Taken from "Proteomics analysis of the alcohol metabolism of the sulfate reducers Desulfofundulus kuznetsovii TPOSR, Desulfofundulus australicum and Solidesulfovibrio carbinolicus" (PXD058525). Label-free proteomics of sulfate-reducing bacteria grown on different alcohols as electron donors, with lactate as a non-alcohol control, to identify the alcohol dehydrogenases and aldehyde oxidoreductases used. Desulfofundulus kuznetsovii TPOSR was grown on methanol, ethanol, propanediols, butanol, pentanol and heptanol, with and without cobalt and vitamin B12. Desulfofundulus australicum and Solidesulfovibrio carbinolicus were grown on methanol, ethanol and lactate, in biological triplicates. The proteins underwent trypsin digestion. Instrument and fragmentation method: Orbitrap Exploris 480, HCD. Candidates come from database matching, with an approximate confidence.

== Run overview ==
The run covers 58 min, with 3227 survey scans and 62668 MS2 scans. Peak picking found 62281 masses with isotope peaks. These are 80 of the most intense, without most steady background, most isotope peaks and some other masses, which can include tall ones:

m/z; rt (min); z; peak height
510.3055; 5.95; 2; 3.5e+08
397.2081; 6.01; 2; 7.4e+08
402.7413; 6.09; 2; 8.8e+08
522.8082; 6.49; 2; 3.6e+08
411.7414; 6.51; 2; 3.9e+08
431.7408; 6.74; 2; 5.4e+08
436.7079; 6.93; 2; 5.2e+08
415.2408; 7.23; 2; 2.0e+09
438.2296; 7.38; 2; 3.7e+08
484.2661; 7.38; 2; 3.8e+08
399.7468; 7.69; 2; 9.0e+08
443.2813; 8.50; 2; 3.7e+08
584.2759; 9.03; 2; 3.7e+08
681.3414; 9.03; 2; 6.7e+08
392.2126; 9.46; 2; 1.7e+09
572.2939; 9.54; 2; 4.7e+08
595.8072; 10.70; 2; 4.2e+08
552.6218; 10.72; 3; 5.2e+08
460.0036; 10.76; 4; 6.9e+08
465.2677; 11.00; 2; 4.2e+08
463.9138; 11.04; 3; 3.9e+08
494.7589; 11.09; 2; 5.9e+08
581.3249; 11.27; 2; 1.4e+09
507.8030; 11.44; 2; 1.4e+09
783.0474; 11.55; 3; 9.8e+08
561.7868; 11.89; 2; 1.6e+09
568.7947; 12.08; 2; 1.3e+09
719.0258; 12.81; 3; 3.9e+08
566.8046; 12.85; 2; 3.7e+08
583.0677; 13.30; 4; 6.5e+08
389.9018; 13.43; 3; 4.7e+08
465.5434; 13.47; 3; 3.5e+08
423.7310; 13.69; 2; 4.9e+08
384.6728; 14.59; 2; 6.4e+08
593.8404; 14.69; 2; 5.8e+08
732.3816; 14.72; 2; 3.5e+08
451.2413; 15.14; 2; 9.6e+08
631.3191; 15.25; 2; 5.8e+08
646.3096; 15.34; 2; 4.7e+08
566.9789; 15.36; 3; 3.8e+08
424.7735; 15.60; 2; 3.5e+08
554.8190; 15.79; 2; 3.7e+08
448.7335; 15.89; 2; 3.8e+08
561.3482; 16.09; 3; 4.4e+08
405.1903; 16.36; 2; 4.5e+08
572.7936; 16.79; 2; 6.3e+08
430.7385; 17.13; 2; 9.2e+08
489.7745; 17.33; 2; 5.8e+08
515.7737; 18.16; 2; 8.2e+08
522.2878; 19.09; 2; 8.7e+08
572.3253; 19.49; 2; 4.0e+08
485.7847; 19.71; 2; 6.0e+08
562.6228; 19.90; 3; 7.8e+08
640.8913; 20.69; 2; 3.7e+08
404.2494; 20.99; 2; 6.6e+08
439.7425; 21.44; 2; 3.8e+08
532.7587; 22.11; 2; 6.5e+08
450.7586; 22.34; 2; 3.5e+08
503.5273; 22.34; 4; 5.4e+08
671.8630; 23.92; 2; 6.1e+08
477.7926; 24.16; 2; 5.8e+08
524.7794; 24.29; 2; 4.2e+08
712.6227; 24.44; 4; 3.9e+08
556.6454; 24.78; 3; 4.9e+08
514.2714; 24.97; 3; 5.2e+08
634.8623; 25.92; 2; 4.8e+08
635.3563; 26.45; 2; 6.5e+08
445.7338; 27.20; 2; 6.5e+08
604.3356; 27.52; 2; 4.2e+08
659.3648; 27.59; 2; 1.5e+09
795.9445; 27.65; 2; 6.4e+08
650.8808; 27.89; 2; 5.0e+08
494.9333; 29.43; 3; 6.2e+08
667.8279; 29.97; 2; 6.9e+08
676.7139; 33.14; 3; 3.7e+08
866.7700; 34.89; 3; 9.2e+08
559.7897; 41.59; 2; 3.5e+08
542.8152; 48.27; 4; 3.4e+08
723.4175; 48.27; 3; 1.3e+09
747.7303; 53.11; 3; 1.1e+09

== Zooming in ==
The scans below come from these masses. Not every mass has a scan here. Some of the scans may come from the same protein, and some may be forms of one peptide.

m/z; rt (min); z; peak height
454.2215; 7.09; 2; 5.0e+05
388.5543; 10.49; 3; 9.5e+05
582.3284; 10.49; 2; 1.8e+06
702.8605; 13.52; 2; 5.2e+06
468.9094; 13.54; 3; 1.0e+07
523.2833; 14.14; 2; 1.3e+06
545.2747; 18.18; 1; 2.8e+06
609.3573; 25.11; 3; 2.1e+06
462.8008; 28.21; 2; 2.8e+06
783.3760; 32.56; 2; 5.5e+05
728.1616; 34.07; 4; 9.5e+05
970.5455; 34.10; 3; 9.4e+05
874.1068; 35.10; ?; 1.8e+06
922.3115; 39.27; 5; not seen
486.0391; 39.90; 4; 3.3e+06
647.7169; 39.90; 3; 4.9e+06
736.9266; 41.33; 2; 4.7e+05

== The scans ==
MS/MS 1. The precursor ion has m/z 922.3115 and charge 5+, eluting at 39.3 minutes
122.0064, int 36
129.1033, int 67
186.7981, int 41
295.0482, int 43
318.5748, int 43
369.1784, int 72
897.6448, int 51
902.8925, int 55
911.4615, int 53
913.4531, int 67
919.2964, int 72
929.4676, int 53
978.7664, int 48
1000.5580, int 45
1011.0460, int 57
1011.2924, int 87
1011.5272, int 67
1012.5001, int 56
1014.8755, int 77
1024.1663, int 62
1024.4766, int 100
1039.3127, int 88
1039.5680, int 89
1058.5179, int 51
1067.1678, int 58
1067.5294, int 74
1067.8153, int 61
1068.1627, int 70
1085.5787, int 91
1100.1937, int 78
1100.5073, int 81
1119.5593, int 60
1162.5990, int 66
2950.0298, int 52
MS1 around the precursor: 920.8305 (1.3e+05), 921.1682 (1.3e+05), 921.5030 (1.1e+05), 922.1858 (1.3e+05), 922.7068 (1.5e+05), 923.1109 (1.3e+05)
Identified fragments: no ion series assigned
Candidate: none found

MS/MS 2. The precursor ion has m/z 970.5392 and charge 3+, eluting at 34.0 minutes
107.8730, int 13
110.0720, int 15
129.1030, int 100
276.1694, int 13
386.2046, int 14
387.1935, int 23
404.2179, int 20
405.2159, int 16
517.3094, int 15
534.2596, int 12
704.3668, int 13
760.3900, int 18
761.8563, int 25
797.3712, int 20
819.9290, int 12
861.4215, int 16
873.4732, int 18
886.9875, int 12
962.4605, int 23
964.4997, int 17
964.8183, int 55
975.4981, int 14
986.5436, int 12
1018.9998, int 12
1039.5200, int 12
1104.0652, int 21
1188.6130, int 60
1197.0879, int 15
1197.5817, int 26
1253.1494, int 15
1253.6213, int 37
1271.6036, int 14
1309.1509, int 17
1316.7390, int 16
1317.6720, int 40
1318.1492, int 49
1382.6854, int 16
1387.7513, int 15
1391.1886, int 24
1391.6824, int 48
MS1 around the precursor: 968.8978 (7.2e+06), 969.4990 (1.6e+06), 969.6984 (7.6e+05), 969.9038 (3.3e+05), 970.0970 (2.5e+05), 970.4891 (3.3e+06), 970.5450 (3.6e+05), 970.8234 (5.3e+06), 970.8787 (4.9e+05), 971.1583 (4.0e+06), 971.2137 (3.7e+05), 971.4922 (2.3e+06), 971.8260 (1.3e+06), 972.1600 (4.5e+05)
Identified fragments:
129.1030: y(1)-H2O
1188.6130: b(22)-NH3(2+)
517.3094: y(10)(2+)
886.9875: y(17)(2+)
Candidate: VKYLAQGTLYPDVIESVSFKGPSAVIK
Confidence in the match: 0.60
Protein: GMP synthase [glutamine-hydrolyzing] (guaA, A0A4P6HKK7, Solidesulfovibrio carbinolicus), if the peptide is right
Probably mixed in: KFEEGLQEYFHNAKSDILNEIQEK/3 at m/z 970.49, with b(2) 276.1694, b(3) 405.2159, b(4) 534.2596, y(7) 873.4732, y(12) 1387.7513

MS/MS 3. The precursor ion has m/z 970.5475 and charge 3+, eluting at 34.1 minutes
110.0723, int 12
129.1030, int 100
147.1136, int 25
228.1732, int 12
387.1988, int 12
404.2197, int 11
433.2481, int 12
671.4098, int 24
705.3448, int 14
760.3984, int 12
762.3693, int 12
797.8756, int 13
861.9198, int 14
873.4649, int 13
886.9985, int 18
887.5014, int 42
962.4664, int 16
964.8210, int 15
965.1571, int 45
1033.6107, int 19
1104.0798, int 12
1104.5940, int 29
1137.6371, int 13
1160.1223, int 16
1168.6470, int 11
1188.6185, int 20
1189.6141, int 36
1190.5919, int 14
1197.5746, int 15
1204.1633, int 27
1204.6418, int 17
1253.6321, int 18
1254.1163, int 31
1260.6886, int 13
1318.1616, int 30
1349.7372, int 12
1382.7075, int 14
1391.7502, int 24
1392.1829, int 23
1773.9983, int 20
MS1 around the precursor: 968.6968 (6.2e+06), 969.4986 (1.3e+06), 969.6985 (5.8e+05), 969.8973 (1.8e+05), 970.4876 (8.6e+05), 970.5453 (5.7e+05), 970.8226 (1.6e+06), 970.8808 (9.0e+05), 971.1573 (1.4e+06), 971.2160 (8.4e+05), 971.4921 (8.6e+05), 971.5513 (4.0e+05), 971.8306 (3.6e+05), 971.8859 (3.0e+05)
Identified fragments:
129.1030: y(1)-H2O
147.1136: y(1)
671.4098: y(7)
1033.6107: y(10)
886.9985: y(17)(2+)
1137.6371: b(10)
228.1732: b(2)
Candidate: VKYLAQGTLYPDVIESVSFKGPSAVIK
Confidence in the match: 0.60
Protein: GMP synthase [glutamine-hydrolyzing] (guaA, A0A4P6HKK7, Solidesulfovibrio carbinolicus), if the peptide is right

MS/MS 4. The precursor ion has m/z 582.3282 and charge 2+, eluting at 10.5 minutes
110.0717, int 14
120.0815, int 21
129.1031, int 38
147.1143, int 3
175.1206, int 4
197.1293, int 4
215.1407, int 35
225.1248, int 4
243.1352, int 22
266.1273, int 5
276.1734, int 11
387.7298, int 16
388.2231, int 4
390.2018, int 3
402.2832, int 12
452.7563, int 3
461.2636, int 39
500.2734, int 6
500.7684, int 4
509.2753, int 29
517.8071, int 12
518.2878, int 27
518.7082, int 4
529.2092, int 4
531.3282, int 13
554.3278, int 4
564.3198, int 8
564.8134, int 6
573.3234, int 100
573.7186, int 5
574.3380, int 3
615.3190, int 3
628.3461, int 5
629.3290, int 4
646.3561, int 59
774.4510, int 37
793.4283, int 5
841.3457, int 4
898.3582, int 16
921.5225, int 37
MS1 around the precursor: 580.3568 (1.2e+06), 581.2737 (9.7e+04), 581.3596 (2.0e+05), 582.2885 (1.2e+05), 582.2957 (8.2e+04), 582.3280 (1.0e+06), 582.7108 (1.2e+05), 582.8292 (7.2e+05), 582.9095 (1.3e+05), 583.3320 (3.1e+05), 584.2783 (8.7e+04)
Identified fragments:
573.3234: parent-H2O(2+)
646.3561: y(5)
461.2636: y(7)(2+)
129.1031: y(1)-H2O
774.4510: y(6)
921.5225: y(7)
215.1407: a(2)
509.2753: b(8)(2+)
243.1352: b(2)
120.0815: imm F
387.7298: y(6)(2+)
531.3282: y(4)
402.2832: y(3)
517.8071: y(8)(2+)
276.1734: internal FK
500.2734: b(8)-H2O(2+)
628.3461: y(5)-H2O
629.3290: y(5)-NH3
225.1248: b(2)-H2O
147.1143: y(1)
615.3190: b(5)-H2O
390.2018: b(3)
Candidate: ELFKDEVRK
Confidence in the match: 0.99
Protein: GMP synthase [glutamine-hydrolyzing] (guaA, A0A4P6HKK7, Solidesulfovibrio carbinolicus)

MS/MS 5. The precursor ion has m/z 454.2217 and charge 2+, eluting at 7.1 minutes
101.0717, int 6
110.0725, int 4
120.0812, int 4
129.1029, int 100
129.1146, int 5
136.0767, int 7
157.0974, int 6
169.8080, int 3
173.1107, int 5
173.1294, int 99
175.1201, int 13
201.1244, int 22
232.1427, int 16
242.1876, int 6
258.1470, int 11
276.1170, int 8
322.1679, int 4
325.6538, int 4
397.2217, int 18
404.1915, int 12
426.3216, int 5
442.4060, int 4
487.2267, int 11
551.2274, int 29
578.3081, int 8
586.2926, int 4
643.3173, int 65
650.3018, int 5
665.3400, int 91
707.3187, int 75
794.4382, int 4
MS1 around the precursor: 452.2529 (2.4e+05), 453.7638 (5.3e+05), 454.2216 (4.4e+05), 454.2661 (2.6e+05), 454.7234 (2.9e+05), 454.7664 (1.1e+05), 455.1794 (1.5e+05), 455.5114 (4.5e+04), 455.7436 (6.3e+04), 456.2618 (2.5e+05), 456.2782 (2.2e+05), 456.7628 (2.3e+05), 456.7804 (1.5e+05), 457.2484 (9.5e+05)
Identified fragments:
129.1029: internal VG-CO
173.1294: a(2)
707.3187: y(7)
643.3173: y(7)-CH4SO
551.2274: y(5)
201.1244: b(2)
232.1427: y(2)
175.1201: y(1)
404.1915: y(4)
258.1470: b(3)
487.2267: y(5)-CH4SO
276.1170: y(5)(2+)
157.0974: internal VG
650.3018: y(6)
129.1146: imm R
325.6538: y(6)(2+)
Candidate: TVGVM(ox)GDGR
Confidence in the match: 0.99
Protein: GMP synthase [glutamine-hydrolyzing] (guaA, A0A4P6HKK7, Solidesulfovibrio carbinolicus)

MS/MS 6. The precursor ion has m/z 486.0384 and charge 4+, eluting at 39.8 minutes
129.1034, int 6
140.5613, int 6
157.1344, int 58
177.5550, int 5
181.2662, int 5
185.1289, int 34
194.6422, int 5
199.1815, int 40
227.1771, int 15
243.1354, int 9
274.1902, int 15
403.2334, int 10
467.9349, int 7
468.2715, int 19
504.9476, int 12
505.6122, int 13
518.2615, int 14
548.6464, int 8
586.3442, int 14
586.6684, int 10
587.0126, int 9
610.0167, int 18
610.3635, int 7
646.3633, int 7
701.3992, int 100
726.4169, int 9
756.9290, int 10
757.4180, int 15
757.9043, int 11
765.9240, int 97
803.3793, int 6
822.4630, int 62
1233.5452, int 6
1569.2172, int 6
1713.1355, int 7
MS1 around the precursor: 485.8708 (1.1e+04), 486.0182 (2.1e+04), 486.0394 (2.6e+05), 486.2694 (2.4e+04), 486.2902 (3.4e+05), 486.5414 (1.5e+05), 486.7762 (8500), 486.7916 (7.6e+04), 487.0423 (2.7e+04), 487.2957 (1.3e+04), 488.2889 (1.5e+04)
Identified fragments:
701.3992: y(11)(2+)
765.9240: y(12)(2+)
822.4630: y(13)(2+)
157.1344: a(2)
199.1815: internal LI-CO
185.1289: b(2)
610.0167: y(15)(3+)
274.1902: y(2)
227.1771: internal LI
757.4180: y(12)-NH3(2+)
518.2615: y(4)
586.3442: y(14)(3+)
403.2334: y(3)
756.9290: y(12)-H2O(2+)
243.1354: internal IE
548.6464: y(13)(3+)
467.9349: y(11)(3+)
646.3633: y(5)
Candidate: LALIEPLRELFKDEVR
Confidence in the match: 0.99
Protein: GMP synthase [glutamine-hydrolyzing] (guaA, A0A4P6HKK7, Solidesulfovibrio carbinolicus)

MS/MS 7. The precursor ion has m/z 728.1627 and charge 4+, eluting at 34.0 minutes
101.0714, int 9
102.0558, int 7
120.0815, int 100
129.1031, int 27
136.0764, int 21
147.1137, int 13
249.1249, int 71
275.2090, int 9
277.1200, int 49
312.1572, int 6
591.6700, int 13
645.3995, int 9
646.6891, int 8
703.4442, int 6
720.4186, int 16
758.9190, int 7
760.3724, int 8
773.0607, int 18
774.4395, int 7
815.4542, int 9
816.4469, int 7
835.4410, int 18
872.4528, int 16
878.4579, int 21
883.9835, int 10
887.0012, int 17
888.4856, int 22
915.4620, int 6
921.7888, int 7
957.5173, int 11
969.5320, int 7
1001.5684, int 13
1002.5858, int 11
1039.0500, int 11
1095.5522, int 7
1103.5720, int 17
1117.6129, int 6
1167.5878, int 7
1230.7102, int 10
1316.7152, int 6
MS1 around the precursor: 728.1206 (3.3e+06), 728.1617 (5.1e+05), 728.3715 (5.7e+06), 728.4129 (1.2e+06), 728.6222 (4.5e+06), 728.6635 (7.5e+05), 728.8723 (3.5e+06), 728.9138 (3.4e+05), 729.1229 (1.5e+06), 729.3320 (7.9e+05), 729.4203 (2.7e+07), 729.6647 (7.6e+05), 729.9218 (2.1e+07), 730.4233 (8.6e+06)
Identified fragments:
120.0815: imm F
129.1031: y(1)-H2O
136.0764: imm Y
887.0012: y(17)(2+)
147.1137: y(1)
591.6700: y(17)(3+)
101.0714: imm Q
102.0558: imm E
312.1572: internal PDV
1316.7152: b(25)-H2O(2+)
Candidate: VKYLAQGTLYPDVIESVSFKGPSAVIK
Confidence in the match: 0.60
Protein: GMP synthase [glutamine-hydrolyzing] (guaA, A0A4P6HKK7, Solidesulfovibrio carbinolicus), if the peptide is right

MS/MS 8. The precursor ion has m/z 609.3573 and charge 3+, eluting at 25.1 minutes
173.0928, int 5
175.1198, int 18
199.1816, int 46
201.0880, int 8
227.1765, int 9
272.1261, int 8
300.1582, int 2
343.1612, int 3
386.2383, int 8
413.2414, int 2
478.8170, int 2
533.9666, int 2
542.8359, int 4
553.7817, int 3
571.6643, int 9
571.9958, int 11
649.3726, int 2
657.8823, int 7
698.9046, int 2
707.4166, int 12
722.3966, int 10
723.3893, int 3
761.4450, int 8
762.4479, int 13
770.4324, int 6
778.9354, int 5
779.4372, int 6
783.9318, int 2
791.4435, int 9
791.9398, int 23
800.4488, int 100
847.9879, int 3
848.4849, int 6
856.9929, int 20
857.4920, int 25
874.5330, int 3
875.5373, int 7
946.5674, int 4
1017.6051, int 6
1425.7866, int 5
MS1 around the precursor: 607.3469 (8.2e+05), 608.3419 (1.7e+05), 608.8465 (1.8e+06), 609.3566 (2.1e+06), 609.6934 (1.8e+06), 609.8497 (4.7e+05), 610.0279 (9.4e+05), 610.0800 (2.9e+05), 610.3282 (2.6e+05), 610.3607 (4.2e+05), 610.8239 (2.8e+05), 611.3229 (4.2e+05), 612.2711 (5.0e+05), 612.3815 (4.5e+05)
Identified fragments:
800.4488: y(13)(2+)
199.1816: a(2)
857.4920: y(14)(2+) isotope
791.9398: y(13)-NH3(2+)
856.9929: y(14)(2+)
175.1198: y(1)
707.4166: y(11)(2+)
571.9958: y(14)(3+) isotope
571.6643: y(14)(3+)
227.1765: b(2)
791.4435: y(13)-H2O(2+)
657.8823: y(10)(2+)
848.4849: y(14)-NH3(2+)
542.8359: y(8)(2+)
847.9879: y(14)-H2O(2+)
533.9666: y(13)(3+)
649.3726: y(10)-NH3(2+)
698.9046: y(11)-NH3(2+)
413.2414: b(4)
300.1582: internal IGE
Candidate: IIGEVTEERLEILRR
Confidence in the match: 0.90
Protein: GMP synthase [glutamine-hydrolyzing] (guaA, A0A4P6HKK7, Solidesulfovibrio carbinolicus)

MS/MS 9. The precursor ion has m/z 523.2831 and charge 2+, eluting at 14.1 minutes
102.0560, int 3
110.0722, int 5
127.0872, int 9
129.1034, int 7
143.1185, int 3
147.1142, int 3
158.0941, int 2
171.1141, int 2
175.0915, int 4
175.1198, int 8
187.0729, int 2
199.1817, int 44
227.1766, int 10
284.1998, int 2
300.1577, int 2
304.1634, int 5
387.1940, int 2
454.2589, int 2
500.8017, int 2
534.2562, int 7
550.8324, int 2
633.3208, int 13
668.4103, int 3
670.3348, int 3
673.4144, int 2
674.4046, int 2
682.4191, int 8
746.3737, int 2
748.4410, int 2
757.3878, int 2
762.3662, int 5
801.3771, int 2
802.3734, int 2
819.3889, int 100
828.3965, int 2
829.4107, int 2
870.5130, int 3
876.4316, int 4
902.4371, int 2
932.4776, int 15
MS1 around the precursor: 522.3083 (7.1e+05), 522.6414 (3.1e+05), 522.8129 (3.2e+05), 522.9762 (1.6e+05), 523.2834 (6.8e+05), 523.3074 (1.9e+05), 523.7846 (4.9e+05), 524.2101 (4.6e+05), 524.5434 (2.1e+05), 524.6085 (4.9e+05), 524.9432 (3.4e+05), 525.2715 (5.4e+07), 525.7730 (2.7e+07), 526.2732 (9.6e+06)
Identified fragments:
819.3889: y(7)
199.1817: a(2)
932.4776: y(8)
633.3208: y(5)
227.1766: b(2)
175.1198: y(1)
534.2562: y(4)
304.1634: y(2)
762.3662: y(6)
102.0560: imm E
143.1185: internal IG-CO
284.1998: b(3)
171.1141: internal IG
300.1577: internal IGE
801.3771: y(7)-H2O
187.0729: internal GE
158.0941: y(1)-NH3
Candidate: IIGEVTEER
Confidence in the match: 0.99
Protein: GMP synthase [glutamine-hydrolyzing] (guaA, A0A4P6HKK7, Solidesulfovibrio carbinolicus)

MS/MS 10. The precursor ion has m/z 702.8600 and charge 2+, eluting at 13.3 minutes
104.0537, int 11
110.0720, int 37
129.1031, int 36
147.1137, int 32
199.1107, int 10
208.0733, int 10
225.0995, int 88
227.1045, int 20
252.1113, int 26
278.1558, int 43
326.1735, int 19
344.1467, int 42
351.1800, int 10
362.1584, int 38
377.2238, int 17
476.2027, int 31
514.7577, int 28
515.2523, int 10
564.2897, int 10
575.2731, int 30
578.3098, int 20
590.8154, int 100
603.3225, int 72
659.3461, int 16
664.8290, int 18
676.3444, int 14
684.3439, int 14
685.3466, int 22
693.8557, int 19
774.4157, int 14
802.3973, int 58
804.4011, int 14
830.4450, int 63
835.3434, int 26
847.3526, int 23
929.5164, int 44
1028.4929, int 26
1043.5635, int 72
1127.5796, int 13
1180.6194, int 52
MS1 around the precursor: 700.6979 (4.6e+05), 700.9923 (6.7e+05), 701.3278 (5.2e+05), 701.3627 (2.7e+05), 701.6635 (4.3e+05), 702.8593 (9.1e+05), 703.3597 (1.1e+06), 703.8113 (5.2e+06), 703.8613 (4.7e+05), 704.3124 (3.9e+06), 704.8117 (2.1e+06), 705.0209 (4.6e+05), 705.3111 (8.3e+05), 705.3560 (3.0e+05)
Identified fragments:
590.8154: y(11)(2+)
225.0995: b(2)
603.3225: y(5)
1043.5635: y(10)
830.4450: y(8)
802.3973: b(8)
1180.6194: y(11)
929.5164: y(9)
278.1558: y(2)
344.1467: b(3)-H2O
362.1584: b(3)
110.0720: imm H
129.1031: y(1)-H2O
147.1137: y(1)
476.2027: b(4)
575.2731: b(5)
514.7577: b(10)(2+)
252.1113: internal HN
1028.4929: b(10)
227.1045: internal PE
693.8557: parent-H2O(2+)
326.1735: internal PEV
377.2238: y(3)
659.3461: y(12)(2+)
1127.5796: b(11)
104.0537: imm M
199.1107: internal PE-CO
351.1800: internal HNV
564.2897: b(11)(2+)
Candidate: SHHNVGGLPEVMK
Confidence in the match: 0.99
Protein: GMP synthase [glutamine-hydrolyzing] (guaA, A0A4P6HKK7, Solidesulfovibrio carbinolicus)

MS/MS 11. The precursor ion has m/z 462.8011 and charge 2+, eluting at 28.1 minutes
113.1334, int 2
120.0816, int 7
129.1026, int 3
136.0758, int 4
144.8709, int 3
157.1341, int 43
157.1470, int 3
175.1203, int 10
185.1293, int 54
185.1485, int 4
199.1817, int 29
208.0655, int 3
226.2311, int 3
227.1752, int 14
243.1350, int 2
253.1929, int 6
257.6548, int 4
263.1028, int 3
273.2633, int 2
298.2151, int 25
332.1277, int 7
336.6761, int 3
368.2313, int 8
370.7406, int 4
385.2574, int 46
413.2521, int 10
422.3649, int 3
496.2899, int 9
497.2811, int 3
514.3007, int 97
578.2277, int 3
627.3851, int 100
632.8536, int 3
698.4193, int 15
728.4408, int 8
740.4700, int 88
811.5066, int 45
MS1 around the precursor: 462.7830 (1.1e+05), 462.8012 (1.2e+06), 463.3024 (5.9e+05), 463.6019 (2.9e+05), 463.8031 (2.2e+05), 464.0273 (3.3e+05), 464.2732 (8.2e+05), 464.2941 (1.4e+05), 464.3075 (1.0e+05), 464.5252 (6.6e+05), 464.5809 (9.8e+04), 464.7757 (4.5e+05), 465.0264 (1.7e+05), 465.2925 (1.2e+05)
Identified fragments:
627.3851: y(5)
514.3007: y(4)
740.4700: y(6)
185.1293: b(2)
385.2574: y(3)
811.5066: y(7)
157.1341: a(2)
199.1817: internal LI-CO
298.2151: b(3)
227.1752: internal LI
175.1203: y(1)
496.2899: y(4)-H2O
368.2313: y(3)-NH3
370.7406: y(6)(2+)
257.6548: y(4)(2+)
243.1350: internal IE
Candidate: LALIEPLR
Confidence in the match: 0.95
Protein: GMP synthase [glutamine-hydrolyzing] (guaA, A0A4P6HKK7, Solidesulfovibrio carbinolicus)

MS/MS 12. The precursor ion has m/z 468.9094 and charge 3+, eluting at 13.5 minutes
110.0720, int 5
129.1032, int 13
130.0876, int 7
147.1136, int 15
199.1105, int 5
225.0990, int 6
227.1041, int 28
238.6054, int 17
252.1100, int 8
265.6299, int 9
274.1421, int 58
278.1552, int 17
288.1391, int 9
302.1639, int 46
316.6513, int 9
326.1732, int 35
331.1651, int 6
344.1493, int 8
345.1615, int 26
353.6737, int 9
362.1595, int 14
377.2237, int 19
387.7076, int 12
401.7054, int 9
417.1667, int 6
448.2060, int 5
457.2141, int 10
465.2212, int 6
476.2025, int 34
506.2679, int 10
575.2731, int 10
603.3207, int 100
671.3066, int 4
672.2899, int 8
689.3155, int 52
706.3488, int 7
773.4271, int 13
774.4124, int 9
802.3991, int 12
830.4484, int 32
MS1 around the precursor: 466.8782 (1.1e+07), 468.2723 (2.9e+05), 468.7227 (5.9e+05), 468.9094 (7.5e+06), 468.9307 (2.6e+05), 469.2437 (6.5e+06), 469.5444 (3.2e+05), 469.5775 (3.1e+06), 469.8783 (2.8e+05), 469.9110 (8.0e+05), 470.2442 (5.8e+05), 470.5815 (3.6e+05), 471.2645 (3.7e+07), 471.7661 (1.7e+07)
Same neutral mass as scan 10, in a different charge state and at about the same time. Recurring here: scan 10's b(4), b(5), b(8), y(1), y(2), y(3), y(5) and y(8).
Identified fragments:
603.3207: y(5)
689.3155: b(7)
302.1639: y(5)(2+)
326.1732: internal PEV
476.2025: b(4)
830.4484: y(8)
227.1041: internal PE
345.1615: b(7)(2+)
377.2237: y(3)
238.6054: b(4)(2+)
278.1552: y(2)
147.1136: y(1)
362.1595: b(3)
773.4271: y(7)
129.1032: y(1)-H2O
802.3991: b(8)
506.2679: y(4)
575.2731: b(5)
457.2141: internal PEVM
401.7054: b(8)(2+)
316.6513: b(6)(2+)
288.1391: b(5)(2+)
252.1100: internal HN
672.2899: b(7)-NH3
344.1493: b(3)-H2O
130.0876: y(1)-NH3
225.0990: b(2)
199.1105: internal PE-CO
448.2060: a(4)
110.0720: imm H
671.3066: b(7)-H2O
Candidate: SHHNVGGLPEVMK
Confidence in the match: 0.99
Protein: GMP synthase [glutamine-hydrolyzing] (guaA, A0A4P6HKK7, Solidesulfovibrio carbinolicus)

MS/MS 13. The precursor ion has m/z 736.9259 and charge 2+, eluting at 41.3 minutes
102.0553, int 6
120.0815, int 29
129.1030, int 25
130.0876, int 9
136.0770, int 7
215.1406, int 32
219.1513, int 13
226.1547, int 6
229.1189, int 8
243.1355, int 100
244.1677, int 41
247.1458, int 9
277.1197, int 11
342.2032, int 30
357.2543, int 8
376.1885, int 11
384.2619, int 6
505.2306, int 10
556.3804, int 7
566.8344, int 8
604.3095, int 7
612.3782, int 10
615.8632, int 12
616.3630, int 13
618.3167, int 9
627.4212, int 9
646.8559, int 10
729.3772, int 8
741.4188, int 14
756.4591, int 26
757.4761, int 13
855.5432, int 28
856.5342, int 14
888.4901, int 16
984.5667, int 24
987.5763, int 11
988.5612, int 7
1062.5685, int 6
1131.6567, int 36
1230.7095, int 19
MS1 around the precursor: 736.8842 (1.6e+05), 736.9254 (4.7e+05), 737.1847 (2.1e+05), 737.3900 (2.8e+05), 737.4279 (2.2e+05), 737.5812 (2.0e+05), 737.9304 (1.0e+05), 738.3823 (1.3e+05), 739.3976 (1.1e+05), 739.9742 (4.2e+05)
Identified fragments:
243.1355: b(2)
244.1677: y(2)
1131.6567: y(10)
215.1406: a(2)
342.2032: b(3)
120.0815: imm F
855.5432: y(8)
756.4591: y(7)
129.1030: y(1)-H2O
984.5667: y(9)
1230.7095: y(11)
616.3630: y(11)(2+) isotope
219.1513: internal VF-CO
615.8632: y(11)(2+)
376.1885: internal EVF
277.1197: internal FE
505.2306: internal EVFE
130.0876: y(1)-NH3
618.3167: b(5)
247.1458: internal VF
627.4212: y(6)
229.1189: internal EV
357.2543: y(3)
556.3804: y(5)
102.0553: imm E
384.2619: internal AAKL
226.1547: y(2)-H2O
Candidate: IEVFEVEAAKLPK
Confidence in the match: 0.99
Protein: GMP synthase [glutamine-hydrolyzing] (guaA, A0A4P6HKK7, Solidesulfovibrio carbinolicus)

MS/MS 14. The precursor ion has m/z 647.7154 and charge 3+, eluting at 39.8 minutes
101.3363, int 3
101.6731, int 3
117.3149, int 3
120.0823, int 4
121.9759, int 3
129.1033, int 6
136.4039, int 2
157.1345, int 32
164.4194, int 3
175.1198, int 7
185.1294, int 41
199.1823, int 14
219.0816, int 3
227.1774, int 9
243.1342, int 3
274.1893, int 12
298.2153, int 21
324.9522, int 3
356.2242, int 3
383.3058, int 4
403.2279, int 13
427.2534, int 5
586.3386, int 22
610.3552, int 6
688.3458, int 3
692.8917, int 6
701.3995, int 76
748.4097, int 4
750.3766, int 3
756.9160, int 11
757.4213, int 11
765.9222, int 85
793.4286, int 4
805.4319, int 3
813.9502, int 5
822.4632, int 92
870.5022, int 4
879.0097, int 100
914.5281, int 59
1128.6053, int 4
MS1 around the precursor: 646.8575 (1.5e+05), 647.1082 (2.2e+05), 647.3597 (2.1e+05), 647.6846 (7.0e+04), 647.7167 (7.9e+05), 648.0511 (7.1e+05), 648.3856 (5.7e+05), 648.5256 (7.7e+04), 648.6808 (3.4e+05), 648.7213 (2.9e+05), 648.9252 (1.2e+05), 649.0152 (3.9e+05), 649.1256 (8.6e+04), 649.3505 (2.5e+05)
The same neutral mass as scan 6, in a different charge state and at about the same time. Recurring here: scan 6's b(2), y(2), y(3), y(11)(2+), y(12)(2+), y(13)(2+) and y(14)(3+).
Identified fragments:
879.0097: y(14)(2+)
822.4632: y(13)(2+)
765.9222: y(12)(2+)
701.3995: y(11)(2+)
914.5281: y(15)(2+)
185.1294: b(2)
157.1345: a(2)
586.3386: y(14)(3+)
298.2153: b(3)
199.1823: internal LI-CO
403.2279: y(3)
274.1893: y(2)
757.4213: y(12)-H2O(2+) isotope
756.9160: y(12)-H2O(2+)
227.1774: internal LI
175.1198: y(1)
692.8917: y(11)-NH3(2+)
813.9502: y(13)-NH3(2+)
793.4286: y(6)
870.5022: y(14)-NH3(2+)
120.0823: imm F
243.1342: internal IE
Candidate: LALIEPLRELFKDEVR
Confidence in the match: 0.99
Protein: GMP synthase [glutamine-hydrolyzing] (guaA, A0A4P6HKK7, Solidesulfovibrio carbinolicus)

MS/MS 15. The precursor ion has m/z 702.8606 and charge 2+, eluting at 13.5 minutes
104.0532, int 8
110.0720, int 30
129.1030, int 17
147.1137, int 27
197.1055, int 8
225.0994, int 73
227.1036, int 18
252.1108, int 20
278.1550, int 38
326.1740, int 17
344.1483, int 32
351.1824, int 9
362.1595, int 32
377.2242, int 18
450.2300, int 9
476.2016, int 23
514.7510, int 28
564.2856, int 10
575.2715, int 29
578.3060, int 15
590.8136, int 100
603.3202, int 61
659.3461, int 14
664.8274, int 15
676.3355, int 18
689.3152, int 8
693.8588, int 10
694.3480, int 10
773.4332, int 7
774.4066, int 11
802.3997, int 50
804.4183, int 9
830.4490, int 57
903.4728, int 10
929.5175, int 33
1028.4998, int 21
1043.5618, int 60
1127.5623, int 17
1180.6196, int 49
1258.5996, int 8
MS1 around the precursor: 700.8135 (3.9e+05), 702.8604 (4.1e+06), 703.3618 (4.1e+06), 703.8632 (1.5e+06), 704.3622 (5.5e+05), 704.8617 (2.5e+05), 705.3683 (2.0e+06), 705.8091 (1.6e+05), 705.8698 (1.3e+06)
The same neutral mass as scan 12, in a different charge state and at about the same time. The peaks in common include that scan's b(7), b(8), y(1), y(2), y(3), y(5), y(7) and y(8).
Identified fragments:
590.8136: y(11)(2+)
225.0994: b(2)
603.3202: y(5)
1043.5618: y(10)
830.4490: y(8)
802.3997: b(8)
1180.6196: y(11)
278.1550: y(2)
929.5175: y(9)
362.1595: b(3)
344.1483: b(3)-H2O
110.0720: imm H
575.2715: b(5)
514.7510: b(10)(2+)
147.1137: y(1)
476.2016: b(4)
1028.4998: b(10)
252.1108: internal HN
377.2242: y(3)
227.1036: internal PE
1127.5623: b(11)
326.1740: internal PEV
129.1030: y(1)-H2O
659.3461: y(12)(2+)
774.4066: a(8)
564.2856: b(11)(2+)
693.8588: parent-H2O(2+)
694.3480: parent-NH3(2+)
450.2300: b(9)(2+)
351.1824: internal HNV
689.3152: b(7)
1258.5996: b(12)
104.0532: imm M
197.1055: a(2)
773.4332: y(7)
Candidate: SHHNVGGLPEVMK
Confidence in the match: 0.99
Protein: GMP synthase [glutamine-hydrolyzing] (guaA, A0A4P6HKK7, Solidesulfovibrio carbinolicus)

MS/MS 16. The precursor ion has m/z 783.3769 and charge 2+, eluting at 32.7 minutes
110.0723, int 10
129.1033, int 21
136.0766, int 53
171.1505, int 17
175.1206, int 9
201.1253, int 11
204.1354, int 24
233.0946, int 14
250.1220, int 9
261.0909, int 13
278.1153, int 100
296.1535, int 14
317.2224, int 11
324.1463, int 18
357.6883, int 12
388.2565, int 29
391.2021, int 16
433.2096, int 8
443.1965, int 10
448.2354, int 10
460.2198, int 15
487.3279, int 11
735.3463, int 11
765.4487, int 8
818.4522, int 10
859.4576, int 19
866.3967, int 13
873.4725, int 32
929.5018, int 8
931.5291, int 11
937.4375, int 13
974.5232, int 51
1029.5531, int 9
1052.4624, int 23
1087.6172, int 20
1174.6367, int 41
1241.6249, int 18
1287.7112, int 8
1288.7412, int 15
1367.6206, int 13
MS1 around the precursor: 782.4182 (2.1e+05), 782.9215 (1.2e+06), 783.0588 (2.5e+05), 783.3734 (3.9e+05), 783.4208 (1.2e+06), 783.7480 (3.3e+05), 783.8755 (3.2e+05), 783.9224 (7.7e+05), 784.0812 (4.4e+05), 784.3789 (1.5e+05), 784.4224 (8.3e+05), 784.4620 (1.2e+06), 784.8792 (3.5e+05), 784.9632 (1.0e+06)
Identified fragments:
1052.4624: y(9)
171.1505: a(2)
460.2198: y(8)-H2O(2+)
1367.6206: y(12)
866.3967: y(7)
937.4375: y(8)
735.3463: y(6)
448.2354: y(3)
175.1206: y(1)
Candidate: VVDSLDAMTADWSR
Confidence in the match: 0.90
Protein: GMP synthase [glutamine-hydrolyzing] (guaA, A0A4P6HKK7, Solidesulfovibrio carbinolicus)
Probably mixed in: YNLSLTGDDVVALGK/2 at m/z 782.92, with y(2) 204.1354, b(2) 278.1153, y(3) 317.2224, b(3) 391.2021, y(5) 487.3279, y(10) 974.5232, y(11) 1087.6172

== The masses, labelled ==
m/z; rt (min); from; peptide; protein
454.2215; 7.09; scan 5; TVGVM(ox)GDGR; guaA
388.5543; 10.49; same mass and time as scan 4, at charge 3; ELFKDEVRK; guaA
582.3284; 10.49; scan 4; ELFKDEVRK; guaA
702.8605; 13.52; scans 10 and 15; SHHNVGGLPEVMK; guaA
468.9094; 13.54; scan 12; SHHNVGGLPEVMK; guaA
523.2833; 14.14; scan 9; IIGEVTEER; guaA
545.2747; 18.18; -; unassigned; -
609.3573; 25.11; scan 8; IIGEVTEERLEILRR; guaA
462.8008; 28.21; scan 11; LALIEPLR; guaA
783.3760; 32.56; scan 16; VVDSLDAMTADWSR; guaA
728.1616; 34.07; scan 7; VKYLAQGTLYPDVIESVSFKGPSAVIK (uncertain); guaA, if the peptide is right
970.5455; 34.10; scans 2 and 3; VKYLAQGTLYPDVIESVSFKGPSAVIK (uncertain); guaA, if the peptide is right
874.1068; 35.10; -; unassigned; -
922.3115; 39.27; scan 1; unassigned; -
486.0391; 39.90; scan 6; LALIEPLRELFKDEVR; guaA
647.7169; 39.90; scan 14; LALIEPLRELFKDEVR; guaA
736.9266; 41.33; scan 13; IEVFEVEAAKLPK; guaA

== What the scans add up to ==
- Scans 4, 5, 6, 8, 9, 10, 11, 12, 13, 14, 15 and 16: 9 peptides of GMP synthase [glutamine-hydrolyzing] (guaA, A0A4P6HKK7, Solidesulfovibrio carbinolicus). These scans cover residues 308-320, 348-377, 403-417, 447-455 and 465-478 of its 516 residues. Scans 2, 3 and 7 may belong here too.